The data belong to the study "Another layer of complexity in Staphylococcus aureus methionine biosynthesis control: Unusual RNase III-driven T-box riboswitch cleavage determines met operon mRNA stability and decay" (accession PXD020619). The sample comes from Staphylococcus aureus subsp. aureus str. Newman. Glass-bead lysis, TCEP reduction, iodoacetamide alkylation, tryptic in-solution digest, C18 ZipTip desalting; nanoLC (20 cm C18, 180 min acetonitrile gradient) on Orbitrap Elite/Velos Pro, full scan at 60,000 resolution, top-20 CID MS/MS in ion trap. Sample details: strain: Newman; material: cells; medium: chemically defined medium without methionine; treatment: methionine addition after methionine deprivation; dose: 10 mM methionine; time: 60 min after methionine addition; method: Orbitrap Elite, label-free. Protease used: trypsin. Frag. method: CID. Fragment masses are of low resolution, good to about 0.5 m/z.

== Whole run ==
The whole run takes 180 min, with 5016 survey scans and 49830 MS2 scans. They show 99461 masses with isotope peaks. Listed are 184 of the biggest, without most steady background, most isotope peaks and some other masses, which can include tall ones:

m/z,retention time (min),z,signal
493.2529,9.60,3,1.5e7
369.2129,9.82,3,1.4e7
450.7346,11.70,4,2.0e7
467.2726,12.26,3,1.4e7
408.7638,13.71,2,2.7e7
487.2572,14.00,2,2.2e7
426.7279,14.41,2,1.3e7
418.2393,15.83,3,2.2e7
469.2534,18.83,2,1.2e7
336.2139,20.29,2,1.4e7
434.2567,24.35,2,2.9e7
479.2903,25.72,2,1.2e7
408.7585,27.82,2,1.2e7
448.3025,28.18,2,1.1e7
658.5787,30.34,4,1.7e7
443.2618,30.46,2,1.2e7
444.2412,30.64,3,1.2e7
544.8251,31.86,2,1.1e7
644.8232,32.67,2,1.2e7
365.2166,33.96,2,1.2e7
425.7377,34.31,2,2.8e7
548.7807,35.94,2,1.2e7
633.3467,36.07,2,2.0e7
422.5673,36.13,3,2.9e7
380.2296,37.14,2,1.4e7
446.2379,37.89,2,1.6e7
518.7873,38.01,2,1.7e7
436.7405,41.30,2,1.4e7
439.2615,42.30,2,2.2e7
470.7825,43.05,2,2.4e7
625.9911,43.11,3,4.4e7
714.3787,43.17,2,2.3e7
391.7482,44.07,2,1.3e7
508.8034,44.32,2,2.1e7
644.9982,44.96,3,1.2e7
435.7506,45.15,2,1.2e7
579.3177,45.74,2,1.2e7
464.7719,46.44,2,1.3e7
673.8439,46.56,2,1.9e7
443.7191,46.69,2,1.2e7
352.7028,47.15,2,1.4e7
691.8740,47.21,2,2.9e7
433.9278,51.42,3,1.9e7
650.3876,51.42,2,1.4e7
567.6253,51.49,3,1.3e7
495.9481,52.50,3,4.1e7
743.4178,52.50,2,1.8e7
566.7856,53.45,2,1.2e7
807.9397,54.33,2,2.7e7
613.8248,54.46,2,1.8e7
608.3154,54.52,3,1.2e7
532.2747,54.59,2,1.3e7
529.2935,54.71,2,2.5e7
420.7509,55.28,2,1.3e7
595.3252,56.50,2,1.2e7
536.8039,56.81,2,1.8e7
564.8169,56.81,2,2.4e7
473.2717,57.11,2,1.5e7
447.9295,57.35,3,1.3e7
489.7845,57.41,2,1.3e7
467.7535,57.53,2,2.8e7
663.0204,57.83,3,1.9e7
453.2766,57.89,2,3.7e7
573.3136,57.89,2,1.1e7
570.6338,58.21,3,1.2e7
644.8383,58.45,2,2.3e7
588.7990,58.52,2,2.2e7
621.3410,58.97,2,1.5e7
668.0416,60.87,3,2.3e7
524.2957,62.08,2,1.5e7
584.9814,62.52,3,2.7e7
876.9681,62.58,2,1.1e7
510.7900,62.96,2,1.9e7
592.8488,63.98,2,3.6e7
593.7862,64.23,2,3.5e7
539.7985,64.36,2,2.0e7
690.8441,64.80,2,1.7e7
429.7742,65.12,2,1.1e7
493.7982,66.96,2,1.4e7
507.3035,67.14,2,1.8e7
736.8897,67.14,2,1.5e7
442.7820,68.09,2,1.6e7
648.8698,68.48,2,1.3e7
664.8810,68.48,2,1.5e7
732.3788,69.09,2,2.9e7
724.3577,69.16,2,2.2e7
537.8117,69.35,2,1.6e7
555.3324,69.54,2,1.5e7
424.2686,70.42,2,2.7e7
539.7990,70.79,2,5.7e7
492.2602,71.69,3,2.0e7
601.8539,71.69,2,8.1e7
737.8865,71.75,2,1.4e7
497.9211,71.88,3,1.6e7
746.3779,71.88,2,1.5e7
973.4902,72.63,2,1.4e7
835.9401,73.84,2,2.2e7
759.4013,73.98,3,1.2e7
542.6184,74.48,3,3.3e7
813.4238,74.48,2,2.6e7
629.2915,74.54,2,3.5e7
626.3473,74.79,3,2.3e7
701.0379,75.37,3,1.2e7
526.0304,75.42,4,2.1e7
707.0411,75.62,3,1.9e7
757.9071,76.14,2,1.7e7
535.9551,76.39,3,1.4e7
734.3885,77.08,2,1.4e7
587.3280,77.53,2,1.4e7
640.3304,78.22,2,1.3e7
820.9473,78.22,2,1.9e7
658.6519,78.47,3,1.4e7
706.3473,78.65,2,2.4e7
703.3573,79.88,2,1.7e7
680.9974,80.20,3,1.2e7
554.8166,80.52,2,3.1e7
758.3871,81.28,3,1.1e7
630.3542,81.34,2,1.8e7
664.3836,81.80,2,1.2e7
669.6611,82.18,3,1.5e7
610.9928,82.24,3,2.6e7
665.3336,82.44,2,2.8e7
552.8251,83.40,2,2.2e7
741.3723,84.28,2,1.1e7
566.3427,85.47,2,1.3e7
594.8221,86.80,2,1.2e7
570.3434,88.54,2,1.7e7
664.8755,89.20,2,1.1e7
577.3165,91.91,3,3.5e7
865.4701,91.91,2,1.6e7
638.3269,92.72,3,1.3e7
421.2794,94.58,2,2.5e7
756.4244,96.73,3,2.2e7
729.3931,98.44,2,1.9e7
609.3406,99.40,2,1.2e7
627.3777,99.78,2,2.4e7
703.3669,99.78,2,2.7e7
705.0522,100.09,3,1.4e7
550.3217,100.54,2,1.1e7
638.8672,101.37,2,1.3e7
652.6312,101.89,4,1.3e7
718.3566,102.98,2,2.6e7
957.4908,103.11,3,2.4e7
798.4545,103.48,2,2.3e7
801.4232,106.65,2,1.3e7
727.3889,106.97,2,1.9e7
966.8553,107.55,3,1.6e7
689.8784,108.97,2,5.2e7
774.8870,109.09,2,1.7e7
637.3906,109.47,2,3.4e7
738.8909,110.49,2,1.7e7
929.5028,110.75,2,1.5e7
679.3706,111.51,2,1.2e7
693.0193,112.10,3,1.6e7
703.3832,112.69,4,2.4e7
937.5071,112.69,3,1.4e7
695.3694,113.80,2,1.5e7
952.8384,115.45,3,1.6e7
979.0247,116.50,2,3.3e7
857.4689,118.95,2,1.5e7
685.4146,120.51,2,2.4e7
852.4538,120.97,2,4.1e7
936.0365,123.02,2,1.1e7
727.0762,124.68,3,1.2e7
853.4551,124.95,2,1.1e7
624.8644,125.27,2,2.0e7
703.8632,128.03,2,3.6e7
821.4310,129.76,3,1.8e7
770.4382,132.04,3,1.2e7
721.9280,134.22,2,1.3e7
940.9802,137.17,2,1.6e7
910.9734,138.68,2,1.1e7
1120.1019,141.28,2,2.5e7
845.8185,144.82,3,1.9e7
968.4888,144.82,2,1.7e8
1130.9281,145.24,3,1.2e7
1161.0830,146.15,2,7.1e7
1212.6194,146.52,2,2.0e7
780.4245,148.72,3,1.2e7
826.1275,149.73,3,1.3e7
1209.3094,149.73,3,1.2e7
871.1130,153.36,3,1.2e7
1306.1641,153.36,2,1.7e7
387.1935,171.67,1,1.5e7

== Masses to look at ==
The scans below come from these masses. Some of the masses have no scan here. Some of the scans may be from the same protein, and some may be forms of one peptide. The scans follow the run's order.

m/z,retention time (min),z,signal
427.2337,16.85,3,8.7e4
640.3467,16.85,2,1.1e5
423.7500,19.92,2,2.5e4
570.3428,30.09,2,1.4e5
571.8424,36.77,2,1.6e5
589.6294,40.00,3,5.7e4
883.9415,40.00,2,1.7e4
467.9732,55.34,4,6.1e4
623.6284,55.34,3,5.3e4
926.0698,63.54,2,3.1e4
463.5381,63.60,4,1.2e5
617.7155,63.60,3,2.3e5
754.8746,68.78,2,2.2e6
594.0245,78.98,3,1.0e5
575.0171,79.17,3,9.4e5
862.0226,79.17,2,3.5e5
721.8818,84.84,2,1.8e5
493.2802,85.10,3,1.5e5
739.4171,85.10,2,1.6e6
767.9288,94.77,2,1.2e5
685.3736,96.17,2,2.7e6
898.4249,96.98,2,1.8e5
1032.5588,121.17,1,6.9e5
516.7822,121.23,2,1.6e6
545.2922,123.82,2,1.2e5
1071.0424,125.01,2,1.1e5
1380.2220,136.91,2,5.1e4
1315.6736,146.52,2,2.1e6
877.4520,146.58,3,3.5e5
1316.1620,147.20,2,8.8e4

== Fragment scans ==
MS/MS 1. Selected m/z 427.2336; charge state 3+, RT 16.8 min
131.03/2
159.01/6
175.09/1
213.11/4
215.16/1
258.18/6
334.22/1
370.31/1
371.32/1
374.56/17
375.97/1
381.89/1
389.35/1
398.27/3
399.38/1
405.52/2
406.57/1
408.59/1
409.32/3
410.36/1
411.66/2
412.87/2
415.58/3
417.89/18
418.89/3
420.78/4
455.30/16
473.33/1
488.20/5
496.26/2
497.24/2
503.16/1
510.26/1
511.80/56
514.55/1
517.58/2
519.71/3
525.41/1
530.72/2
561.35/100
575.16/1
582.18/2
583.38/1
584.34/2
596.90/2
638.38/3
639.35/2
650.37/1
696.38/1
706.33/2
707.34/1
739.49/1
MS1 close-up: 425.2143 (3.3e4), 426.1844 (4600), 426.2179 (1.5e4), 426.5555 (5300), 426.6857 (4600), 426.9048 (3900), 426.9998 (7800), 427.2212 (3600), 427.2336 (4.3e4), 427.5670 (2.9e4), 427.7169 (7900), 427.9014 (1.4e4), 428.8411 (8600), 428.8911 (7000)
Labelled peaks: a2 at 131.03, b2 at 159.01, b3 at 258.18, y9+++ at 374.56, y7++ at 455.30, y8++ at 511.80, y9++ at 561.35
Ranked matches:
- SAVINQLHNQR (99%)

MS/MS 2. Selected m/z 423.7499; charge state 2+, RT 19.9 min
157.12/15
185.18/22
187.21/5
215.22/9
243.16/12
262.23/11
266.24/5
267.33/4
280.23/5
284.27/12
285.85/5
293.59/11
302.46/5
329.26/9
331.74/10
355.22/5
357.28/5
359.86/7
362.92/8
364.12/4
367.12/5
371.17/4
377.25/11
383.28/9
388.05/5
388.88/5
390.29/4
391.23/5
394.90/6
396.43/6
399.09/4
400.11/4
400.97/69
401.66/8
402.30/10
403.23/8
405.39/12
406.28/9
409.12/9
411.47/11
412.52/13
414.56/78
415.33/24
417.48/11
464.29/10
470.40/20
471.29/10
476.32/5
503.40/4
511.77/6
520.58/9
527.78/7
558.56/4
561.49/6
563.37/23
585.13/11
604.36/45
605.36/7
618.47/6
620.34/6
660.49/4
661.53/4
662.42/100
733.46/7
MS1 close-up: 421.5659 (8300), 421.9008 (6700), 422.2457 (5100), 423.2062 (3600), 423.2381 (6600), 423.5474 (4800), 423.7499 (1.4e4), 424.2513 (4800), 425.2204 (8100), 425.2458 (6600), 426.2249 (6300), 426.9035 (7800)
Labelled peaks: a2 at 157.12, b2 at 185.18, b3-H2O at 266.24, b3 at 284.27, y6++ at 331.74, y3 at 377.25, b4 at 383.28, prec-H2O++ at 414.56, y4 at 464.29, b5 at 470.40, y5 at 563.37, y6 at 662.42
Ranked matches:
- AIVVSTEK (75%)

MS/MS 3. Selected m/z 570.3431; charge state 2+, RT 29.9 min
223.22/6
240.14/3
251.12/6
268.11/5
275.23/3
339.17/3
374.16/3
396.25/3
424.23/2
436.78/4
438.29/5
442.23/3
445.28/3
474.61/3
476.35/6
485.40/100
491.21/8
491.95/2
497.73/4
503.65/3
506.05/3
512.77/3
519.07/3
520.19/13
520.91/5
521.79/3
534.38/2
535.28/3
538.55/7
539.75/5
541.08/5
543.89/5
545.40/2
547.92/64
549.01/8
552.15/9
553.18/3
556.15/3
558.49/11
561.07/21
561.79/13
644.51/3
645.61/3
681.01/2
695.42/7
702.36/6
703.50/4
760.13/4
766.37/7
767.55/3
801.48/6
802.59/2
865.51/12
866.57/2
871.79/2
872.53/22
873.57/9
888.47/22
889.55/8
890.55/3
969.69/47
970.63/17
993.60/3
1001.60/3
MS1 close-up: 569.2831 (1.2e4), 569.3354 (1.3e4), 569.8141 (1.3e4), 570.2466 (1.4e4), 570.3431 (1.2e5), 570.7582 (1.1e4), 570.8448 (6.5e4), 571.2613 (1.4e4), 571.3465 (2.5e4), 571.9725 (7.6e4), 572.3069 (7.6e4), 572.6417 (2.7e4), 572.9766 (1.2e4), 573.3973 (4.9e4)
Labelled peaks: no ion series assigned
Ranked matches: unassigned

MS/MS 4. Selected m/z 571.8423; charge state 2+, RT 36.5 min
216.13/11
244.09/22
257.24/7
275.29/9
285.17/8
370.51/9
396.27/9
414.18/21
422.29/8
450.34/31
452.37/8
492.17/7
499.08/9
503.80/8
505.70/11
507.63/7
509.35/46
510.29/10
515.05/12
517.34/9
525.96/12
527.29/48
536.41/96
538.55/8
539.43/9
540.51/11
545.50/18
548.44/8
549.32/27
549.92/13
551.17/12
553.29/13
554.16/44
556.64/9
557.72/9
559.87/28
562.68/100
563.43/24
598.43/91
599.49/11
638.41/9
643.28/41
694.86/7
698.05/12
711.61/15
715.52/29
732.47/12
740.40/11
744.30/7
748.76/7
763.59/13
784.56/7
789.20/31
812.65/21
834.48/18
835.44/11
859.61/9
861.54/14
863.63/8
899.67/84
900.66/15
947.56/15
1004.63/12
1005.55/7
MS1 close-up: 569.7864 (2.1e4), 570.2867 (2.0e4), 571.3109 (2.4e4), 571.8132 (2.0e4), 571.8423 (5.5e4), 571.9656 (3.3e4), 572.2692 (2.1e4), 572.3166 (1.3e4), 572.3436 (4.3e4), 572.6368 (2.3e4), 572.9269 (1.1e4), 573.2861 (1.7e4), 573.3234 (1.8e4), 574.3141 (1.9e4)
Labelled peaks: a2 at 216.13, b2 at 244.09, y2-H2O at 257.24, y2 at 275.29, b4-H2O at 414.18, y8++ at 450.34, y9++ at 515.05, a5 at 517.34, b5-H2O at 527.29, prec-H2O++ at 562.68, y5 at 598.43, y5 M+1 at 599.49, y6 at 711.61, y7 at 812.65, y8 at 899.67, y8 M+1 at 900.66
Ranked matches:
- [Carbamidomethyl]-GESTIPLIKK (70%)
- GE[Carbamidomethyl]STIPLIKK (10%)

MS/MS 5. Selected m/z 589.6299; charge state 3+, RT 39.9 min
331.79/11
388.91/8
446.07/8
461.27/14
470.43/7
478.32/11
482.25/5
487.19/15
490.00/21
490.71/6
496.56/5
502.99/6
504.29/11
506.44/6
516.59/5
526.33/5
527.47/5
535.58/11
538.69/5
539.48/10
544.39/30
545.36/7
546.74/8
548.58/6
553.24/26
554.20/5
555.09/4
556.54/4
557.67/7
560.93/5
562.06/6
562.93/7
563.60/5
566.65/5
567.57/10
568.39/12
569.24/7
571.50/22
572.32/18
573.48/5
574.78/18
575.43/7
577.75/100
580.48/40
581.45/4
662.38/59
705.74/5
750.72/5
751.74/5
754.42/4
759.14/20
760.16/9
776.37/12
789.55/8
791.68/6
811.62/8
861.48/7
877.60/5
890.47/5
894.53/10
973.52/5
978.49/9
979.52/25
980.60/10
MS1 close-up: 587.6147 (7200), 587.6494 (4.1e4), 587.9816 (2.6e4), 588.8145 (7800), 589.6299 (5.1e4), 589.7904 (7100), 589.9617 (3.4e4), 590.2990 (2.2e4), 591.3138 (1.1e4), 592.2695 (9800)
Labelled peaks: y6++ at 331.79, y7++ at 388.91, b8++ at 446.07, y4-NH3 at 461.27, b4 at 470.43, y4 at 478.32, y9++ at 490.00, b10-H2O++ at 544.39, b10++ at 553.24, y6 at 662.38, y7 at 776.37, b7 at 789.55, y8 at 877.60, b8 at 890.47, y9 at 978.49
Ranked matches:
- NKQVDGFTTNPSLM[Oxidation]AK (90%)

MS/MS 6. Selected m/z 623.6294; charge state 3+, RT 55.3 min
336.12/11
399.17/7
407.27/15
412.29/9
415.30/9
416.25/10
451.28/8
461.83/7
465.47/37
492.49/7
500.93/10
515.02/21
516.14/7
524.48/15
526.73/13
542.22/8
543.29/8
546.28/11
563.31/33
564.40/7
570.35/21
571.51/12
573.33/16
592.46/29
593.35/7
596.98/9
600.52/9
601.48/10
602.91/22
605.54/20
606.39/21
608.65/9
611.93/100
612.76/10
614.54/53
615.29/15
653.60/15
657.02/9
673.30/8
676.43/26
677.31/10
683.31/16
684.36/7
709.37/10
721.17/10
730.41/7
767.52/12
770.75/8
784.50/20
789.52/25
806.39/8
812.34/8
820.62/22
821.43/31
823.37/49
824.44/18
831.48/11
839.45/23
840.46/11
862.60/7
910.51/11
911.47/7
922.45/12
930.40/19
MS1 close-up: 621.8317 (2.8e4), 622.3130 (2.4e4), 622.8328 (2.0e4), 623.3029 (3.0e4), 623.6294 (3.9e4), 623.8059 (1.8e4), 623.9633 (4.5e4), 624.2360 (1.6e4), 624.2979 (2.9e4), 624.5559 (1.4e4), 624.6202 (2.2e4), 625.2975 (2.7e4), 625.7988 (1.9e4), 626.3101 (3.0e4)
Labelled peaks: y3 at 399.17, y7++ at 461.83, b7-H2O++ at 465.47, y4 at 546.28, y9++ at 600.52, y10++ at 657.02, y5 at 709.37, y11++ at 721.17, b6 or b12-H2O++ at 784.50, y12++ at 789.52, y6-NH3 at 806.39, y6 at 823.37, y6 M+1 at 824.44, y7 at 922.45
Ranked matches:
- QYHQLNYVNYFDHK (99%)

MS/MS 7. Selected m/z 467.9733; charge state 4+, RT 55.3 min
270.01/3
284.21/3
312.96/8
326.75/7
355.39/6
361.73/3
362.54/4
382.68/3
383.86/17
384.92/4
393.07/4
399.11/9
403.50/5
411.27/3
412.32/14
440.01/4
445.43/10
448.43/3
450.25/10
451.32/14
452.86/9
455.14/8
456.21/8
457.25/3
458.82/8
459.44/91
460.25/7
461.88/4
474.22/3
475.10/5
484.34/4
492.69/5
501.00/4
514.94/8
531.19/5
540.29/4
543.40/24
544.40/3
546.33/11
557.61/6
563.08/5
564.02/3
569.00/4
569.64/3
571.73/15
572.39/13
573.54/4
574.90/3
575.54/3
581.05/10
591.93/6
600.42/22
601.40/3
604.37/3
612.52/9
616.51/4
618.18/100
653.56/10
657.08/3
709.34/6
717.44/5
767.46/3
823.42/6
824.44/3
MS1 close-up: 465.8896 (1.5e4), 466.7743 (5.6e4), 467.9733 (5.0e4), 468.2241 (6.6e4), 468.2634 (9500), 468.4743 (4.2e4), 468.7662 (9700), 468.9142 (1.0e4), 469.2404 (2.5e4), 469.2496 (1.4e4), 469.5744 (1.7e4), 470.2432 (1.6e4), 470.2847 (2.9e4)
The same neutral mass as scan 6, in a different charge state and at about the same time. Shared peaks include scan 6's y3, y4, y5, y6 and y9++.
Labelled peaks: y2 at 284.21, y3 at 399.11, y6++ or b3-NH3 at 412.32, y7-H2O++ at 452.86, y8++ at 543.40, y4 at 546.33, b9-H2O++ at 571.73, b9++ or y13+++ at 581.05, y9++ at 600.42, y5 at 709.34, y6 at 823.42, y6 M+1 at 824.44
Ranked matches:
- QYHQLNYVNYFDHK (99%)

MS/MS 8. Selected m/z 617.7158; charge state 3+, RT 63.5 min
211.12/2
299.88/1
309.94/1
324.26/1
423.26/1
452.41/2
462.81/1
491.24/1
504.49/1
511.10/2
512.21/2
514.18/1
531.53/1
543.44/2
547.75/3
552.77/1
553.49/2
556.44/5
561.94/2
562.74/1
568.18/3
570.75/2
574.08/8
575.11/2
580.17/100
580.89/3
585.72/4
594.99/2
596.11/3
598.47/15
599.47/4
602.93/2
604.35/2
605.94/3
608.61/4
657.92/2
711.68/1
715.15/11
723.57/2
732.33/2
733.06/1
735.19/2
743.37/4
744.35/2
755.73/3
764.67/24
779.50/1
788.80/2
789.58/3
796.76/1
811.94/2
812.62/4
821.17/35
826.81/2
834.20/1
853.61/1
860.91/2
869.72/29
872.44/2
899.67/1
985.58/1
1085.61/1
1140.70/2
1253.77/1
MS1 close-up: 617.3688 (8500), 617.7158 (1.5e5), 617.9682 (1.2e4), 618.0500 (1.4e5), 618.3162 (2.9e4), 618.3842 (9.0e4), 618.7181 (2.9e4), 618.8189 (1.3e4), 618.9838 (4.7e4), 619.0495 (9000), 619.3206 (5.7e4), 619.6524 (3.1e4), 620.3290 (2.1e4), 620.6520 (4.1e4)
Labelled peaks: b2 at 211.12, y10++ at 543.44, y15+++ at 547.75, b11-H2O++ at 561.94, y16-H2O+++ at 574.08, y16+++ at 580.17, y5 at 598.47, y5 M+1 at 599.47, y13++ at 715.15, y14++ at 764.67, y7 at 812.62, y15++ at 821.17, y16++ at 869.72
Ranked matches:
- IPIVNTKGESTIPLIKK (99%)

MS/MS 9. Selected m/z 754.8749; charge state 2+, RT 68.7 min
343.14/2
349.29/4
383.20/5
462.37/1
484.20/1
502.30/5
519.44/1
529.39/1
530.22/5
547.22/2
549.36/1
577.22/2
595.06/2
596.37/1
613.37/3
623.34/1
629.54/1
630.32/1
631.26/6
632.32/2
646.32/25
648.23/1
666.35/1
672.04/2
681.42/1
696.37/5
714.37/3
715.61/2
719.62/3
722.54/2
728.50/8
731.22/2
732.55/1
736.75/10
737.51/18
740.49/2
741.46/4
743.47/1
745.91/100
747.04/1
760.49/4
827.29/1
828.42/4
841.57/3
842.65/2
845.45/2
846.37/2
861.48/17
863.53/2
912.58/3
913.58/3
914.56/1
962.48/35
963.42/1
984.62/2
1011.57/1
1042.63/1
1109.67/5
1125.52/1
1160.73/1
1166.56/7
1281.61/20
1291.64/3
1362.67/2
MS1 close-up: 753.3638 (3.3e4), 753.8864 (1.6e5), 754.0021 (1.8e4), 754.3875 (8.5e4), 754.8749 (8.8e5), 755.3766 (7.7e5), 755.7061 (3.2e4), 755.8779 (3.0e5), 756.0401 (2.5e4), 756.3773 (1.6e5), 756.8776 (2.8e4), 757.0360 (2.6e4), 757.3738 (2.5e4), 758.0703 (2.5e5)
Labelled peaks: y3 at 349.29, b4-NH3 at 383.20, b5-NH3 at 530.22, b5 at 547.22, y5 at 549.36, b6-NH3 at 631.26, b6-NH3 M+1 at 632.32, y6 at 646.32, b7-H2O at 731.22, prec-H2O++ at 745.91, y7 at 760.49, b8-H2O at 845.45, y8 at 861.48, b8 at 863.53, y9 at 962.48, y9 M+1 at 963.42, y10 at 1109.67, y11 at 1166.56, y12 at 1281.61, b12 at 1291.64
Ranked matches:
- QVDGFTTNPSLMAK (99%)

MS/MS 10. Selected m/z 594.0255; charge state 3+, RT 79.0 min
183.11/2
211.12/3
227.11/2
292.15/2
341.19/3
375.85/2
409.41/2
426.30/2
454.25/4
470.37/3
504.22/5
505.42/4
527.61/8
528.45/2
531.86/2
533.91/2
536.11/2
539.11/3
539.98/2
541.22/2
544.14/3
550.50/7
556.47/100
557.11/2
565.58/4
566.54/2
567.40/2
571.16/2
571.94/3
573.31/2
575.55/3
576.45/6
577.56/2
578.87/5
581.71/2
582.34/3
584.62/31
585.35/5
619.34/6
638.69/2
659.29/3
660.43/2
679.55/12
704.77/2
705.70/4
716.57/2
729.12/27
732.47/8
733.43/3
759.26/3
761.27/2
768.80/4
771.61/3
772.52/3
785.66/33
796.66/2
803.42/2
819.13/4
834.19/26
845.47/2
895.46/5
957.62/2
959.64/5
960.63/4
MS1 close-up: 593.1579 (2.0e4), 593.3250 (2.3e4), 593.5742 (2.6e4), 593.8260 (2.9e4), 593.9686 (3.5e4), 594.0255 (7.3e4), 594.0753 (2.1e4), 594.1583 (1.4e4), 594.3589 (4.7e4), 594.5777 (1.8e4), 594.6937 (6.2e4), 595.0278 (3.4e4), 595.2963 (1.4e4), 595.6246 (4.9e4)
Against scan 8, the neutral mass is about 71.07 Da lighter. Recurring here: that scan's b2. Shifted by that mass, divided by the ion's charge: scan 8's y13++ to 679.55 (y12++ here), y14++ to 729.12 (y13++ here), y15++ to 785.66 (y14++ here), y16++ to 834.19 (y15++ here), y16+++ to 556.47 (y15+++ here).
Labelled peaks: b2 at 211.12, y4 at 470.37, y15+++ at 556.47, y10++ at 571.94, y12++ at 679.55, y13++ at 729.12, y7 at 771.61, y14++ at 785.66, y15++ at 834.19, y9 at 957.62
Ranked matches:
- IPIVNTK[Carbamidomethyl]GESTIPLIK (55%)
- IPIVNTKGE[Carbamidomethyl]STIPLIK (15%)

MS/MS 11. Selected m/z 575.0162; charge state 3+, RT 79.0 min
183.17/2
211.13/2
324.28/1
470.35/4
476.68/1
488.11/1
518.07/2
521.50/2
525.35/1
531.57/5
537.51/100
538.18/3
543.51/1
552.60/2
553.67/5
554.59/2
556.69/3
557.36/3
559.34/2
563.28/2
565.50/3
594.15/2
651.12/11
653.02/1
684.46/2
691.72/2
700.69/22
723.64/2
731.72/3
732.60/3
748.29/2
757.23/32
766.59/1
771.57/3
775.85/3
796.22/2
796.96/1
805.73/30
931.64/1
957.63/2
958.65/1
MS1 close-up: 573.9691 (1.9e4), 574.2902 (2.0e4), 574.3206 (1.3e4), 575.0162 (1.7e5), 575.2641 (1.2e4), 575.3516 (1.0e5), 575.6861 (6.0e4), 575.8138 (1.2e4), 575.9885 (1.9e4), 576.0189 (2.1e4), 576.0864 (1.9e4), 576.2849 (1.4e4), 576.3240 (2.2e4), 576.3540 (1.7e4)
Against scan 8, this peptide measures about 128.10 Da lighter. Shifted by that mass, divided by the ion's charge: that scan's y5 to 470.35 (y4 here), y13++ to 651.12 (y12++ here), y14++ to 700.69 (y13++ here), y15++ to 757.23 (y14++ here), y16++ to 805.73 (y15++ here).
Labelled peaks: y4 at 470.35, b5 or y15+++ at 537.51, y5-H2O at 565.50, y12++ at 651.12, y13++ at 700.69, b14++ at 732.60, y14++ at 757.23, y7 at 771.57, y15++ at 805.73, y9 at 957.63, y9 M+1 at 958.65
Ranked matches:
- IPIVNTKGESTIPLIK (99%)

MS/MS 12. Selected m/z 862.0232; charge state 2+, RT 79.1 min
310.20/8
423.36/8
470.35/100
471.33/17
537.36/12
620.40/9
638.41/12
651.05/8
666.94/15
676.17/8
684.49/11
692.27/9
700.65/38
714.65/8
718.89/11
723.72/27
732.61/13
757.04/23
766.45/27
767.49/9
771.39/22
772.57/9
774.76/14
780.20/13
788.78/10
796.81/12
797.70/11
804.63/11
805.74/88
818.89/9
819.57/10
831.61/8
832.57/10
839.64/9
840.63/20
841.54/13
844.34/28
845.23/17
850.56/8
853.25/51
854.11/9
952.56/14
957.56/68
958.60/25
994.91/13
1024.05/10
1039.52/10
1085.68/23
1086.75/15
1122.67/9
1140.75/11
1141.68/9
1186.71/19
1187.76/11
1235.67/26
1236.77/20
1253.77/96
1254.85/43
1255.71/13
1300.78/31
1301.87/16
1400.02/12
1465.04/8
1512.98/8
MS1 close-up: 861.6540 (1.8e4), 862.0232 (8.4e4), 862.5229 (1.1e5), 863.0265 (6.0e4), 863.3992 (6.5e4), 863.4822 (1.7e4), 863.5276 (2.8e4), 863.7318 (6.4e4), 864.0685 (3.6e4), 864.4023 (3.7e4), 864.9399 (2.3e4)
Same neutral mass as scan 11, in a different charge state and at about the same time. Recurring here: scan 11's b14++, y4, y7, y9, y12++, y13++, y14++ and y15++.
Labelled peaks: b4 at 423.36, y4 at 470.35, y4 M+1 at 471.33, b5 at 537.36, b6-H2O at 620.40, b6 at 638.41, y12++ at 651.05, b13++ at 676.17, y6 at 684.49, y13++ at 700.65, b14++ at 732.61, y14++ at 757.04, b7 at 766.45, b7 M+1 at 767.49, y7 at 771.39, y7 M+1 at 772.57, y15++ at 805.74, prec-H2O++ at 853.25, b9 at 952.56, y9 at 957.56, y9 M+1 at 958.60, b10 at 1039.52, y10 at 1085.68, y10 M+1 at 1086.75, b11-H2O at 1122.67, b11 at 1140.75, b11 M+1 at 1141.68, y11 at 1186.71, y11 M+1 at 1187.76, b12-H2O at 1235.67, b12-H2O M+1 at 1236.77, b12 at 1253.77, b12 M+1 at 1254.85, y12 at 1300.78, y12 M+1 at 1301.87, y14 at 1512.98
Ranked matches:
- IPIVNTKGESTIPLIK (99%)

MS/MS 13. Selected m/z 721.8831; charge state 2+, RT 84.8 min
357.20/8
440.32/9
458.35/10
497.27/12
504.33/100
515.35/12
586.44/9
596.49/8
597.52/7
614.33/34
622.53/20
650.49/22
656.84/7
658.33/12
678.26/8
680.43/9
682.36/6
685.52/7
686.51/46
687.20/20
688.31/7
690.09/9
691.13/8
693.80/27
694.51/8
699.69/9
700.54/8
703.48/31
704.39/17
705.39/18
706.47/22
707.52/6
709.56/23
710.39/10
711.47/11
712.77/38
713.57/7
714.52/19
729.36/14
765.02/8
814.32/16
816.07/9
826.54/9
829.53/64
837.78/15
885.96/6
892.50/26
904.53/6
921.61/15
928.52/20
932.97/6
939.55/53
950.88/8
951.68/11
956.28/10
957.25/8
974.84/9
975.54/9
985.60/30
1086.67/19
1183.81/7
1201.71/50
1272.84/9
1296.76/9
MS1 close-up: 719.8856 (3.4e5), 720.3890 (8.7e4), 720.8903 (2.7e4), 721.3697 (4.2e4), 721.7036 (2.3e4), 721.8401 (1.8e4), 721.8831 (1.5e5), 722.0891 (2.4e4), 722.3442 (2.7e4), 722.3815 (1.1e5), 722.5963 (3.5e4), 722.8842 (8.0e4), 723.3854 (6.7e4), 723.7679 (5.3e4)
Labelled peaks: b3 at 357.20, b4-H2O at 440.32, b4 at 458.35, b5-H2O at 497.27, y4 at 504.33, b5 at 515.35, b6 at 614.33, b7-H2O at 711.47, prec-H2O++ at 712.77, y6 at 714.52, b7 at 729.36, b8 at 826.54, y7 at 829.53, b9-H2O at 921.61, y8 at 928.52, b9 at 939.55, y9 at 985.60, y10 at 1086.67, y11-H2O at 1183.81, y11 at 1201.71, y12 at 1272.84, b12 at 1296.76
Ranked matches:
- [Carbamidomethyl]-IADTGVDPLPLM[Oxidation]K (75%)
- [Carbamidomethyl]-IADTGVDPLP[Oxidation]LMK (5%)

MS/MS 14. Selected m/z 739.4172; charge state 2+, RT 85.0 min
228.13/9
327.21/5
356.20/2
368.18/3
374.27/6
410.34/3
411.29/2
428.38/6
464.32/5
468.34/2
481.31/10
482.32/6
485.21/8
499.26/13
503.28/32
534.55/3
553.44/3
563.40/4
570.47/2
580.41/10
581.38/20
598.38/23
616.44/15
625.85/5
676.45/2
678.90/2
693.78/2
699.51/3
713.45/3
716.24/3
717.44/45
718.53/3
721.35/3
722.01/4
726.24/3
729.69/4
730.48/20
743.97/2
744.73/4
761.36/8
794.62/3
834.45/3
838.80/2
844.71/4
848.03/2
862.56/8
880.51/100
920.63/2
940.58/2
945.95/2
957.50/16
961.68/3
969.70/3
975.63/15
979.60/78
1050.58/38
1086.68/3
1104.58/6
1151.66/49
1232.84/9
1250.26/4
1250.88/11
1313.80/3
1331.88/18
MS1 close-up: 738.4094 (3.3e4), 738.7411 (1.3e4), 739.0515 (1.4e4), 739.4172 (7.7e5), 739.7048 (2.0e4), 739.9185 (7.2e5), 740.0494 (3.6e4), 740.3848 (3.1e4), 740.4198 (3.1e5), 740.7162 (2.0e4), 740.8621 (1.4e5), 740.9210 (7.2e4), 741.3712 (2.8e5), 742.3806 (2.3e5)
Labelled peaks: b2 at 228.13, b3 at 327.21, y3-H2O at 356.20, y3 at 374.27, b4-H2O at 410.34, b4 at 428.38, b5-H2O at 481.31, y4-H2O at 485.21, b5 at 499.26, y4 at 503.28, a6 at 570.47, b6-H2O at 580.41, b6-NH3 at 581.38, b6 at 598.38, y5 at 616.44, y11++ at 625.85, y6-H2O at 699.51, y6 at 717.44, y6 M+1 at 718.53, prec-H2O++ at 730.48, b7 at 761.36, a8 at 834.45, b8 at 862.56, y7 at 880.51, b9-H2O at 957.50, b9 at 975.63, y8 at 979.60, y9 at 1050.58, b10-H2O at 1086.68, b10 at 1104.58, y10 at 1151.66, b11 or y11-H2O at 1232.84, y11 at 1250.88, b12-H2O at 1313.80, b12 at 1331.88
Ranked matches:
- LNVTAVYTIEQVK (99%)

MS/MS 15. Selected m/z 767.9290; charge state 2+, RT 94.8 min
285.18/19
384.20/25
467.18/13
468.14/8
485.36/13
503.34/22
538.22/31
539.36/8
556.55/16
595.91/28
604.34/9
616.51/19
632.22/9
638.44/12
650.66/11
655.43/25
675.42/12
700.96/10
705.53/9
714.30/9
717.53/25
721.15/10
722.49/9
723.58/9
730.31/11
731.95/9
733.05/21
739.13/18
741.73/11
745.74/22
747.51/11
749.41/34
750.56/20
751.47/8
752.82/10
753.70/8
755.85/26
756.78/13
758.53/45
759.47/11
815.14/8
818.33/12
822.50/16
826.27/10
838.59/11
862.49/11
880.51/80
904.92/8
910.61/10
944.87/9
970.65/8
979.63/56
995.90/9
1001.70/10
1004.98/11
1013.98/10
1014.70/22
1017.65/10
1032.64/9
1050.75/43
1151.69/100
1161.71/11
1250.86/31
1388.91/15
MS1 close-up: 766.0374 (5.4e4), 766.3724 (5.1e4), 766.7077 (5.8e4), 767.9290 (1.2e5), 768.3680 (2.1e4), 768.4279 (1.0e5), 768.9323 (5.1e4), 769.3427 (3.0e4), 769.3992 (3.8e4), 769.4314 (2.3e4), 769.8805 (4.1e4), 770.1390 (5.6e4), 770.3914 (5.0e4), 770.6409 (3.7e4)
Relative to scan 14, the neutral mass is about 57.02 Da heavier. The peaks in common include scan 14's y4, y5, y6, y7, y8, y9, y10 and y11. Moved by the same mass: scan 14's b2 to 285.18, b3 to 384.20, b4 to 485.36, b5 to 556.55, b6 to 655.43.
Labelled peaks: b2 at 285.18, b3 at 384.20, b4 at 485.36, y4 at 503.34, b5-H2O at 538.22, b5 at 556.55, y5 at 616.51, b6-NH3 at 638.44, b6 at 655.43, y6 at 717.53, prec-H2O++ at 758.53, b7 at 818.33, y7-H2O at 862.49, y7 at 880.51, y8 at 979.63, b9-H2O at 1014.70, b9 at 1032.64, y9 at 1050.75, y10 at 1151.69, b10 at 1161.71, y11 at 1250.86, b12 at 1388.91
Ranked matches:
- [Carbamidomethyl]-LNVTAVYTIEQVK (65%)

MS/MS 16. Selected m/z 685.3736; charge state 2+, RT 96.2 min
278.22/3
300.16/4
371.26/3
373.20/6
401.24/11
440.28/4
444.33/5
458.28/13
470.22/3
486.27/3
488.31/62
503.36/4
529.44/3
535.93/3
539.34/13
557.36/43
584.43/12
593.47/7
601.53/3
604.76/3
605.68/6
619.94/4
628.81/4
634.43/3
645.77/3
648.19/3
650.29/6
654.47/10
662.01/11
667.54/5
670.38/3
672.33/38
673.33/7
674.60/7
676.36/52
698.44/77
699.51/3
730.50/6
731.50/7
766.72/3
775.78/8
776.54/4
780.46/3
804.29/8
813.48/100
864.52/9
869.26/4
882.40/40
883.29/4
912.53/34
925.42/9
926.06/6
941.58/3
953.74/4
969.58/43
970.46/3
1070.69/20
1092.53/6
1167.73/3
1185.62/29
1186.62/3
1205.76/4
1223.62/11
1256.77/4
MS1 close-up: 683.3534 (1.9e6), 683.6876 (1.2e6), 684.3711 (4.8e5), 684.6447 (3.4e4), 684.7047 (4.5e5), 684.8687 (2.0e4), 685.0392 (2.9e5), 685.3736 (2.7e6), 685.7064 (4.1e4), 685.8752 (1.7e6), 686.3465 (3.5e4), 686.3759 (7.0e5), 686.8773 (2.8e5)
Labelled peaks: y2 at 278.22, b3 at 300.16, b4 at 401.24, b5-H2O at 440.28, b5 at 458.28, y4-H2O at 470.22, y4 at 488.31, y10++ at 535.93, b6-H2O at 539.34, b6 at 557.36, y5-NH3 or y11-H2O++ at 584.43, y11++ at 593.47, y5 at 601.53, y12++ at 628.81, b7-H2O at 654.47, b7 at 672.33, b7 M+1 at 673.33, prec-H2O++ at 676.36, y6 at 698.44, y6 M+1 at 699.51, y7 at 813.48, b9-H2O at 864.52, b9 at 882.40, b9 M+1 at 883.29, y8 at 912.53, y9 at 969.58, y9 M+1 at 970.46, y10 at 1070.69, b11 at 1092.53, y11 at 1185.62, y11 M+1 at 1186.62, b12-H2O at 1205.76, b12 at 1223.62, y12 at 1256.77
Ranked matches:
- IADTGVDPLPLMK (99%)

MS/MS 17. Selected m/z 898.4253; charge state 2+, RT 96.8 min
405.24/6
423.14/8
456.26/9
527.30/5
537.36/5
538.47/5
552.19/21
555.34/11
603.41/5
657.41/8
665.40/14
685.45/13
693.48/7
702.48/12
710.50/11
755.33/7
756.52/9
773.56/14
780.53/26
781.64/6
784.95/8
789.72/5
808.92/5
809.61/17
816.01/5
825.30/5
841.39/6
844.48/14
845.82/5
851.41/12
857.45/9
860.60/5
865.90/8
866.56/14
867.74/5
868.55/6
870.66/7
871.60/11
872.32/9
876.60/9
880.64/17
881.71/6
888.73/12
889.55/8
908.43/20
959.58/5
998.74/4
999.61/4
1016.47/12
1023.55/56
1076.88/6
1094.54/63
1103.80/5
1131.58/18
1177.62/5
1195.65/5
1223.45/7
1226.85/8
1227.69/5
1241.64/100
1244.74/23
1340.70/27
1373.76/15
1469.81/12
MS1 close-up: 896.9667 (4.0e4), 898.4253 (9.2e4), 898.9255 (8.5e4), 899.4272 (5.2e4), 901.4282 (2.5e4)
Labelled peaks: y3-H2O at 405.24, y3 at 423.14, b4 at 456.26, b5-H2O at 537.36, b5-NH3 at 538.47, y4 at 552.19, b5 at 555.34, y5 at 665.40, b6-NH3 at 685.45, b6 at 702.48, b7-NH3 at 756.52, b7 at 773.56, y6 at 780.53, y6 M+1 at 781.64, y14++ at 784.95, y7 at 851.41, a8 at 860.60, b8-H2O at 870.66, b8-NH3 at 871.60, y8 at 908.43, b10-NH3 at 999.61, b10 at 1016.47, y9 at 1023.55, y10 at 1094.54, b11 at 1131.58, b12-H2O at 1226.85, y11 at 1241.64, b12 at 1244.74, y12 at 1340.70, b13 at 1373.76, y13 at 1469.81
Ranked matches:
- LNVEVFADGADIEEM[Oxidation]K (99%)

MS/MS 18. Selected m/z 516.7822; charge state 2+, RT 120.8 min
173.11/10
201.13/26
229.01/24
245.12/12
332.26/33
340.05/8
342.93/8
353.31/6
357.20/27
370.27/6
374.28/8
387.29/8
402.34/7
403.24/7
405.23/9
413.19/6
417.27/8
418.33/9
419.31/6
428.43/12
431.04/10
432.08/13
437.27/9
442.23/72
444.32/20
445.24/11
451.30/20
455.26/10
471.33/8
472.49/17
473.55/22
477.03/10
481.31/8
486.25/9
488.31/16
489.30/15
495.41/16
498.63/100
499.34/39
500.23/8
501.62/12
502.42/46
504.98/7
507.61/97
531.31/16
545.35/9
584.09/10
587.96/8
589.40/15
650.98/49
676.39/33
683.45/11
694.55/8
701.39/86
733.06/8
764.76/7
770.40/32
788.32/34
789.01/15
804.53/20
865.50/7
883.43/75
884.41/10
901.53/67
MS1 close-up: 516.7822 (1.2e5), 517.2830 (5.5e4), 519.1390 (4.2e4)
Labelled peaks: a2 at 201.13, y2 at 245.12, y3 at 332.26, b3-NH3 at 340.05, b3 at 357.20, b4 at 444.32, y5 at 502.42, prec-H2O++ at 507.61, b5 at 531.31, y6 at 589.40, y7 at 676.39, b7-H2O at 683.45, b7 at 701.39, b8-H2O at 770.40, b8 at 788.32, y8 at 804.53, b9 at 901.53
Ranked matches:
- DIQSSGLSIL (99%)

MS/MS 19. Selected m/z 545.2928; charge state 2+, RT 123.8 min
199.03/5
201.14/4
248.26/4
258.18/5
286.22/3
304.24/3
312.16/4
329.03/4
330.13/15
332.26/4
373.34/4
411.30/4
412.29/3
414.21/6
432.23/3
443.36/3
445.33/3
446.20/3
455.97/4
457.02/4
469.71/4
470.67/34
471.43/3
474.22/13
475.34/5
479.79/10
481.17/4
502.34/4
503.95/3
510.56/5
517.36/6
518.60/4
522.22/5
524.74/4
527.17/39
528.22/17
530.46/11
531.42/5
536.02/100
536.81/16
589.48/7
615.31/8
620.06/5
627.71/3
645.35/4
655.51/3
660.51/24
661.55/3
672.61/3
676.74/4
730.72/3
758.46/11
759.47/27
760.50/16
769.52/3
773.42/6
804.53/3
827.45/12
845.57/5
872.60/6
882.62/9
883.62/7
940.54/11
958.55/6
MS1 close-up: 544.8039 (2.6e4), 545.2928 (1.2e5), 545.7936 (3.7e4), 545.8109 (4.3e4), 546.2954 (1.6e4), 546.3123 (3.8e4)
Compared with scan 18, this peptide measures about 57.02 Da heavier. Shared peaks include scan 18's y3, y5, y6 and y8. Shifted by that mass: scan 18's b3 to 414.21, b7 to 758.46, b8 to 845.57, b9 to 958.55.
Labelled peaks: a2 at 258.18, b2 at 286.22, y3 at 332.26, b3 at 414.21, y4 at 445.33, y5 at 502.34, prec-H2O++ at 536.02, y6 at 589.48, b6 at 645.35, b7 at 758.46, y8 at 804.53, b8-H2O at 827.45, b8 at 845.57, b9-H2O at 940.54, b9 at 958.55
Ranked matches:
- [Carbamidomethyl]-DIQSSGLSIL (55%)
- D[Carbamidomethyl]IQSSGLSIL (10%)

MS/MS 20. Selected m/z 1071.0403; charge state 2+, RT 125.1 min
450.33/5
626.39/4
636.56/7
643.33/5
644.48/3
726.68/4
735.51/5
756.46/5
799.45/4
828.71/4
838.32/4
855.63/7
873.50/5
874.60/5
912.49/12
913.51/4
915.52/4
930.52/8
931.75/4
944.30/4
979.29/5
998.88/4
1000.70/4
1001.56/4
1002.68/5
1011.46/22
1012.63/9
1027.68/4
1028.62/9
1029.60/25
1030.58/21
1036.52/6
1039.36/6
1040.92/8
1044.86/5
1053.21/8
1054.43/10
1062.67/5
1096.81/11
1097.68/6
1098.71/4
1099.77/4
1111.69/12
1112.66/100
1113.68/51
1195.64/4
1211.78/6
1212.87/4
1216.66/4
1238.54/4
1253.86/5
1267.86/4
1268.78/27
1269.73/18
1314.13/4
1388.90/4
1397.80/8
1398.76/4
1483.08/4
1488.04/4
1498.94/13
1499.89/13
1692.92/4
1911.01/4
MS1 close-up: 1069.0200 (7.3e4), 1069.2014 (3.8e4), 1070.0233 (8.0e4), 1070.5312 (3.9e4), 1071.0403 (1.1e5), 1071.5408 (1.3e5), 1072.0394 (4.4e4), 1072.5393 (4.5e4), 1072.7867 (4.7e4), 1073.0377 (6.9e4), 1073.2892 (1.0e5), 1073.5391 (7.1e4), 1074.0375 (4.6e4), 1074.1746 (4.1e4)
Labelled peaks: y4 at 450.33, y6 at 636.56, b6 at 643.33, y7 at 735.51, y15++ at 799.45, b8-H2O at 855.63, b8 at 873.50, b9-H2O at 912.49, b9 at 930.52, b10-H2O at 1011.46, b10-H2O M+1 at 1012.63, b10 at 1029.60, b10 M+1 at 1030.58, y10 at 1112.66, y10 M+1 at 1113.68, y11 at 1211.78, y11 M+1 at 1212.87, y12 at 1268.78, y12 M+1 at 1269.73, b13-H2O at 1388.90, y13 at 1397.80, y13 M+1 at 1398.76, y14 at 1498.94, y14 M+1 at 1499.89
Ranked matches:
- EITEAVTEGVP[Oxidation]TYVSVFAGR (40%)

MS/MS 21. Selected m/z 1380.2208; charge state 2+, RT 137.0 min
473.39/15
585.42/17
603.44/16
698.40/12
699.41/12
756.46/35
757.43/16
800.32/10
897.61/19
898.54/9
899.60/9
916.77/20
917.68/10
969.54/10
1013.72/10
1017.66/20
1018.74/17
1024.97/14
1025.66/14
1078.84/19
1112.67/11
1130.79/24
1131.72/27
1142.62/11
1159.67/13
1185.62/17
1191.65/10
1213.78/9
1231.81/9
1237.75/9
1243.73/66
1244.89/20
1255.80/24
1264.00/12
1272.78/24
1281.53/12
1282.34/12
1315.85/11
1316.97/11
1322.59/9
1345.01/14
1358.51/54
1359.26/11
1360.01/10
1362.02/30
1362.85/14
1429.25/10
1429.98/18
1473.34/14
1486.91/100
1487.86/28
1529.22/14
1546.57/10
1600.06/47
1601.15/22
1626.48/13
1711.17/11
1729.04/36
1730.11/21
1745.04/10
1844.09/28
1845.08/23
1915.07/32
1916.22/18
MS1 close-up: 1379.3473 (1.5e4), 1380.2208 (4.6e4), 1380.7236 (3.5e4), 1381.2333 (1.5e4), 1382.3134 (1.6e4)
Labelled peaks: y4 at 473.39, b5-H2O at 585.42, b5 at 603.44, b6-H2O at 698.40, y7 at 756.46, y7 M+1 at 757.43, b8-H2O at 897.61, y8-NH3 at 899.60, y8 at 916.77, y8 M+1 at 917.68, b9-NH3 at 1013.72, y9 at 1017.66, y20++ at 1078.84, y10-H2O at 1112.67, y10 at 1130.79, a10 at 1131.72, b10-NH3 at 1142.62, b10 at 1159.67, y11 at 1243.73, y11 M+1 at 1244.89, b11-NH3 at 1255.80, b11 at 1272.78, y12 at 1358.51, y13 at 1429.98, y14 at 1486.91, y14 M+1 at 1487.86, y15 at 1600.06, y15 M+1 at 1601.15, y16 at 1729.04, y16 M+1 at 1730.11, y17 at 1844.09, y17 M+1 at 1845.08, y18 at 1915.07, y18 M+1 at 1916.22
Ranked matches:
- ELFNVIQADEIGADIITC[Carbamidomethyl]PADVVKK selected as M+1 (98%)

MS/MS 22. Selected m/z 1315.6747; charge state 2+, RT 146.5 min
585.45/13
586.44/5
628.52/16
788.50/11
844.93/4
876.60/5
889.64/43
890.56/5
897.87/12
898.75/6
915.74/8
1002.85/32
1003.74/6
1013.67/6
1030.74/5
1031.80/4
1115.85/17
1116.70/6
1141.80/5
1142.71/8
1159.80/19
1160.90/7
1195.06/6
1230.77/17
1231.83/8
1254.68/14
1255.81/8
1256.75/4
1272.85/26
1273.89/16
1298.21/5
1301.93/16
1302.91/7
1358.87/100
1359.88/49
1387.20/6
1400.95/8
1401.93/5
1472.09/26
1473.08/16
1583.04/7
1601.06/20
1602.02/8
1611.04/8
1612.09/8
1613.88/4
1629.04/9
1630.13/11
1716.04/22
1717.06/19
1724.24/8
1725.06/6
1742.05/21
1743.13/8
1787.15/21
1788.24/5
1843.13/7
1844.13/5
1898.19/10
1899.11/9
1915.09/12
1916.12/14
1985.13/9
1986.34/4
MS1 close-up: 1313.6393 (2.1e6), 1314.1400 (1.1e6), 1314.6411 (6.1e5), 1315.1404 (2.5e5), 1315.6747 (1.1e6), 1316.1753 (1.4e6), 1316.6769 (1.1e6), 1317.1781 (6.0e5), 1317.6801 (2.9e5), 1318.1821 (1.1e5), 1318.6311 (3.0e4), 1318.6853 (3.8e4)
Labelled peaks: b5-H2O at 585.45, y6 at 628.52, y7 at 788.50, y8 at 889.64, y8 M+1 at 890.56, b8 at 915.74, y9 at 1002.85, y9 M+1 at 1003.74, b9-NH3 at 1013.67, b9 at 1030.74, y10 at 1115.85, y10 M+1 at 1116.70, b10-H2O at 1141.80, b10-NH3 at 1142.71, b10 at 1159.80, b10 M+1 at 1160.90, y22++ at 1195.06, y11 at 1230.77, y11 M+1 at 1231.83, b11-H2O at 1254.68, b11 at 1272.85, b11 M+1 at 1273.89, y12 at 1301.93, y12 M+1 at 1302.91, y13 at 1358.87, y13 M+1 at 1359.88, b13 at 1400.95, b13 M+1 at 1401.93, y14 at 1472.09, y14 M+1 at 1473.08, y15-H2O at 1583.04, y15 at 1601.06, y15 M+1 at 1602.02, b15-H2O at 1611.04, b15 at 1629.04, b15 M+1 at 1630.13, y16 at 1716.04, y16 M+1 at 1717.06, b16 at 1742.05, b16 M+1 at 1743.13, y17 at 1787.15, y17 M+1 at 1788.24, b17 at 1843.13, b17 M+1 at 1844.13, y18-NH3 at 1898.19, y18-NH3 M+1 at 1899.11, y18 at 1915.09, y18 M+1 at 1916.12, b18-H2O at 1985.13
Ranked matches:
- ELFNVIQADEIGADIITC[Carbamidomethyl]PADVVK (99%)

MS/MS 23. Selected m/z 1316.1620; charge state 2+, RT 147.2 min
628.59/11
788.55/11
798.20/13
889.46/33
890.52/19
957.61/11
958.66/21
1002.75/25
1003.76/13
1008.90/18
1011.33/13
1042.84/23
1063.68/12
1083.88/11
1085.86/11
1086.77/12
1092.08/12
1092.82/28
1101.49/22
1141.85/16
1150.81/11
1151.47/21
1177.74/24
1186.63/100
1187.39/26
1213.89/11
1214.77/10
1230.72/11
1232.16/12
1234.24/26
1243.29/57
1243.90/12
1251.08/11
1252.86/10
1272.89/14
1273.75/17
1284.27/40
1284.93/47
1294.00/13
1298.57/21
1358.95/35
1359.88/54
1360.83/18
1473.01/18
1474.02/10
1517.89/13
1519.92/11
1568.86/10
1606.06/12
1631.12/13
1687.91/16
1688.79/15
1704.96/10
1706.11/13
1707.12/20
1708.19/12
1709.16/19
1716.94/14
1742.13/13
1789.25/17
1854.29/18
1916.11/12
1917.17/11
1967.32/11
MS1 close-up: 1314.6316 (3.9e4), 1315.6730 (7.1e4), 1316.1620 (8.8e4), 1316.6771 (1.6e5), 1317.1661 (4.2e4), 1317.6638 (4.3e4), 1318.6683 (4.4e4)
Labelled peaks: no ion series assigned
Ranked matches: no confident match

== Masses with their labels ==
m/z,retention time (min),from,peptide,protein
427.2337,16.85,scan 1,SAVINQLHNQR,tsaD
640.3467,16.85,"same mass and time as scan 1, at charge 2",SAVINQLHNQR,tsaD
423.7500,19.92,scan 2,AIVVSTEK (uncertain),"Uncharacterized protein (A0A0H3K768), if the peptide is right"
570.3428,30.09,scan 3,unlabelled,-
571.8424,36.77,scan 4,[Carbamidomethyl]-GESTIPLIKK (uncertain),"Transaldolase (A0A0H3K955), if the peptide is right"
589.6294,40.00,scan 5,NKQVDGFTTNPSLM[Oxidation]AK,Transaldolase (A0A0H3K955)
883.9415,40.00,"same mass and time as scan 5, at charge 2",NKQVDGFTTNPSLM[Oxidation]AK,Transaldolase (A0A0H3K955)
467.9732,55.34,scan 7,QYHQLNYVNYFDHK,Uncharacterized protein (A0A0H3K768)
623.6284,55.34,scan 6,QYHQLNYVNYFDHK,Uncharacterized protein (A0A0H3K768)
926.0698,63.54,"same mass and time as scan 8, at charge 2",IPIVNTKGESTIPLIKK,Transaldolase (A0A0H3K955)
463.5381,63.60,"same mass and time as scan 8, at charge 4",IPIVNTKGESTIPLIKK,Transaldolase (A0A0H3K955)
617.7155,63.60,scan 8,IPIVNTKGESTIPLIKK,Transaldolase (A0A0H3K955)
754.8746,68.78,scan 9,QVDGFTTNPSLMAK,Transaldolase (A0A0H3K955)
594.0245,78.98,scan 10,IPIVNTK[Carbamidomethyl]GESTIPLIK (uncertain),"Transaldolase (A0A0H3K955), if the peptide is right"
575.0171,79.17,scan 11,IPIVNTKGESTIPLIK,Transaldolase (A0A0H3K955)
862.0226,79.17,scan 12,IPIVNTKGESTIPLIK,Transaldolase (A0A0H3K955)
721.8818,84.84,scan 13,[Carbamidomethyl]-IADTGVDPLPLM[Oxidation]K (uncertain),"Transaldolase (A0A0H3K955), if the peptide is right"
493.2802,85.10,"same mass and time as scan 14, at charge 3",LNVTAVYTIEQVK,Transaldolase (A0A0H3K955)
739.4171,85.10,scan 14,LNVTAVYTIEQVK,Transaldolase (A0A0H3K955)
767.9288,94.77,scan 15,[Carbamidomethyl]-LNVTAVYTIEQVK (uncertain),"Transaldolase (A0A0H3K955), if the peptide is right"
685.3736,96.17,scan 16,IADTGVDPLPLMK,Transaldolase (A0A0H3K955)
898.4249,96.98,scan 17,LNVEVFADGADIEEM[Oxidation]K,Transaldolase (A0A0H3K955)
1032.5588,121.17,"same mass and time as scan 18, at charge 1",DIQSSGLSIL,Transaldolase (A0A0H3K955)
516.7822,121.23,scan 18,DIQSSGLSIL,Transaldolase (A0A0H3K955)
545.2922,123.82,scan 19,[Carbamidomethyl]-DIQSSGLSIL (uncertain),"Transaldolase (A0A0H3K955), if the peptide is right"
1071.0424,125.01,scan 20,EITEAVTEGVP[Oxidation]TYVSVFAGR (only a guess),"Transaldolase (A0A0H3K955), if the peptide is right"
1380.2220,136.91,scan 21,ELFNVIQADEIGADIITC[Carbamidomethyl]PADVVKK selected as M+1,Transaldolase (A0A0H3K955)
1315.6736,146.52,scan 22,ELFNVIQADEIGADIITC[Carbamidomethyl]PADVVK,Transaldolase (A0A0H3K955)
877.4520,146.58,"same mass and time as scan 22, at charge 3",ELFNVIQADEIGADIITC[Carbamidomethyl]PADVVK,Transaldolase (A0A0H3K955)
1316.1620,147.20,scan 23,unlabelled,-

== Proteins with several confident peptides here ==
- Scans 5, 8, 9, 11, 12, 14, 16, 17, 18, 21 and 22: 10 peptides of Transaldolase (NWMN_1672, A0A0H3K955). These scans cover residues 4-19, 24-39, 91-107, 115-127, 148-160, 181-205 and 228-237 of its 237 residues. Scans 4, 10, 13, 15, 19 and 20 may belong here too.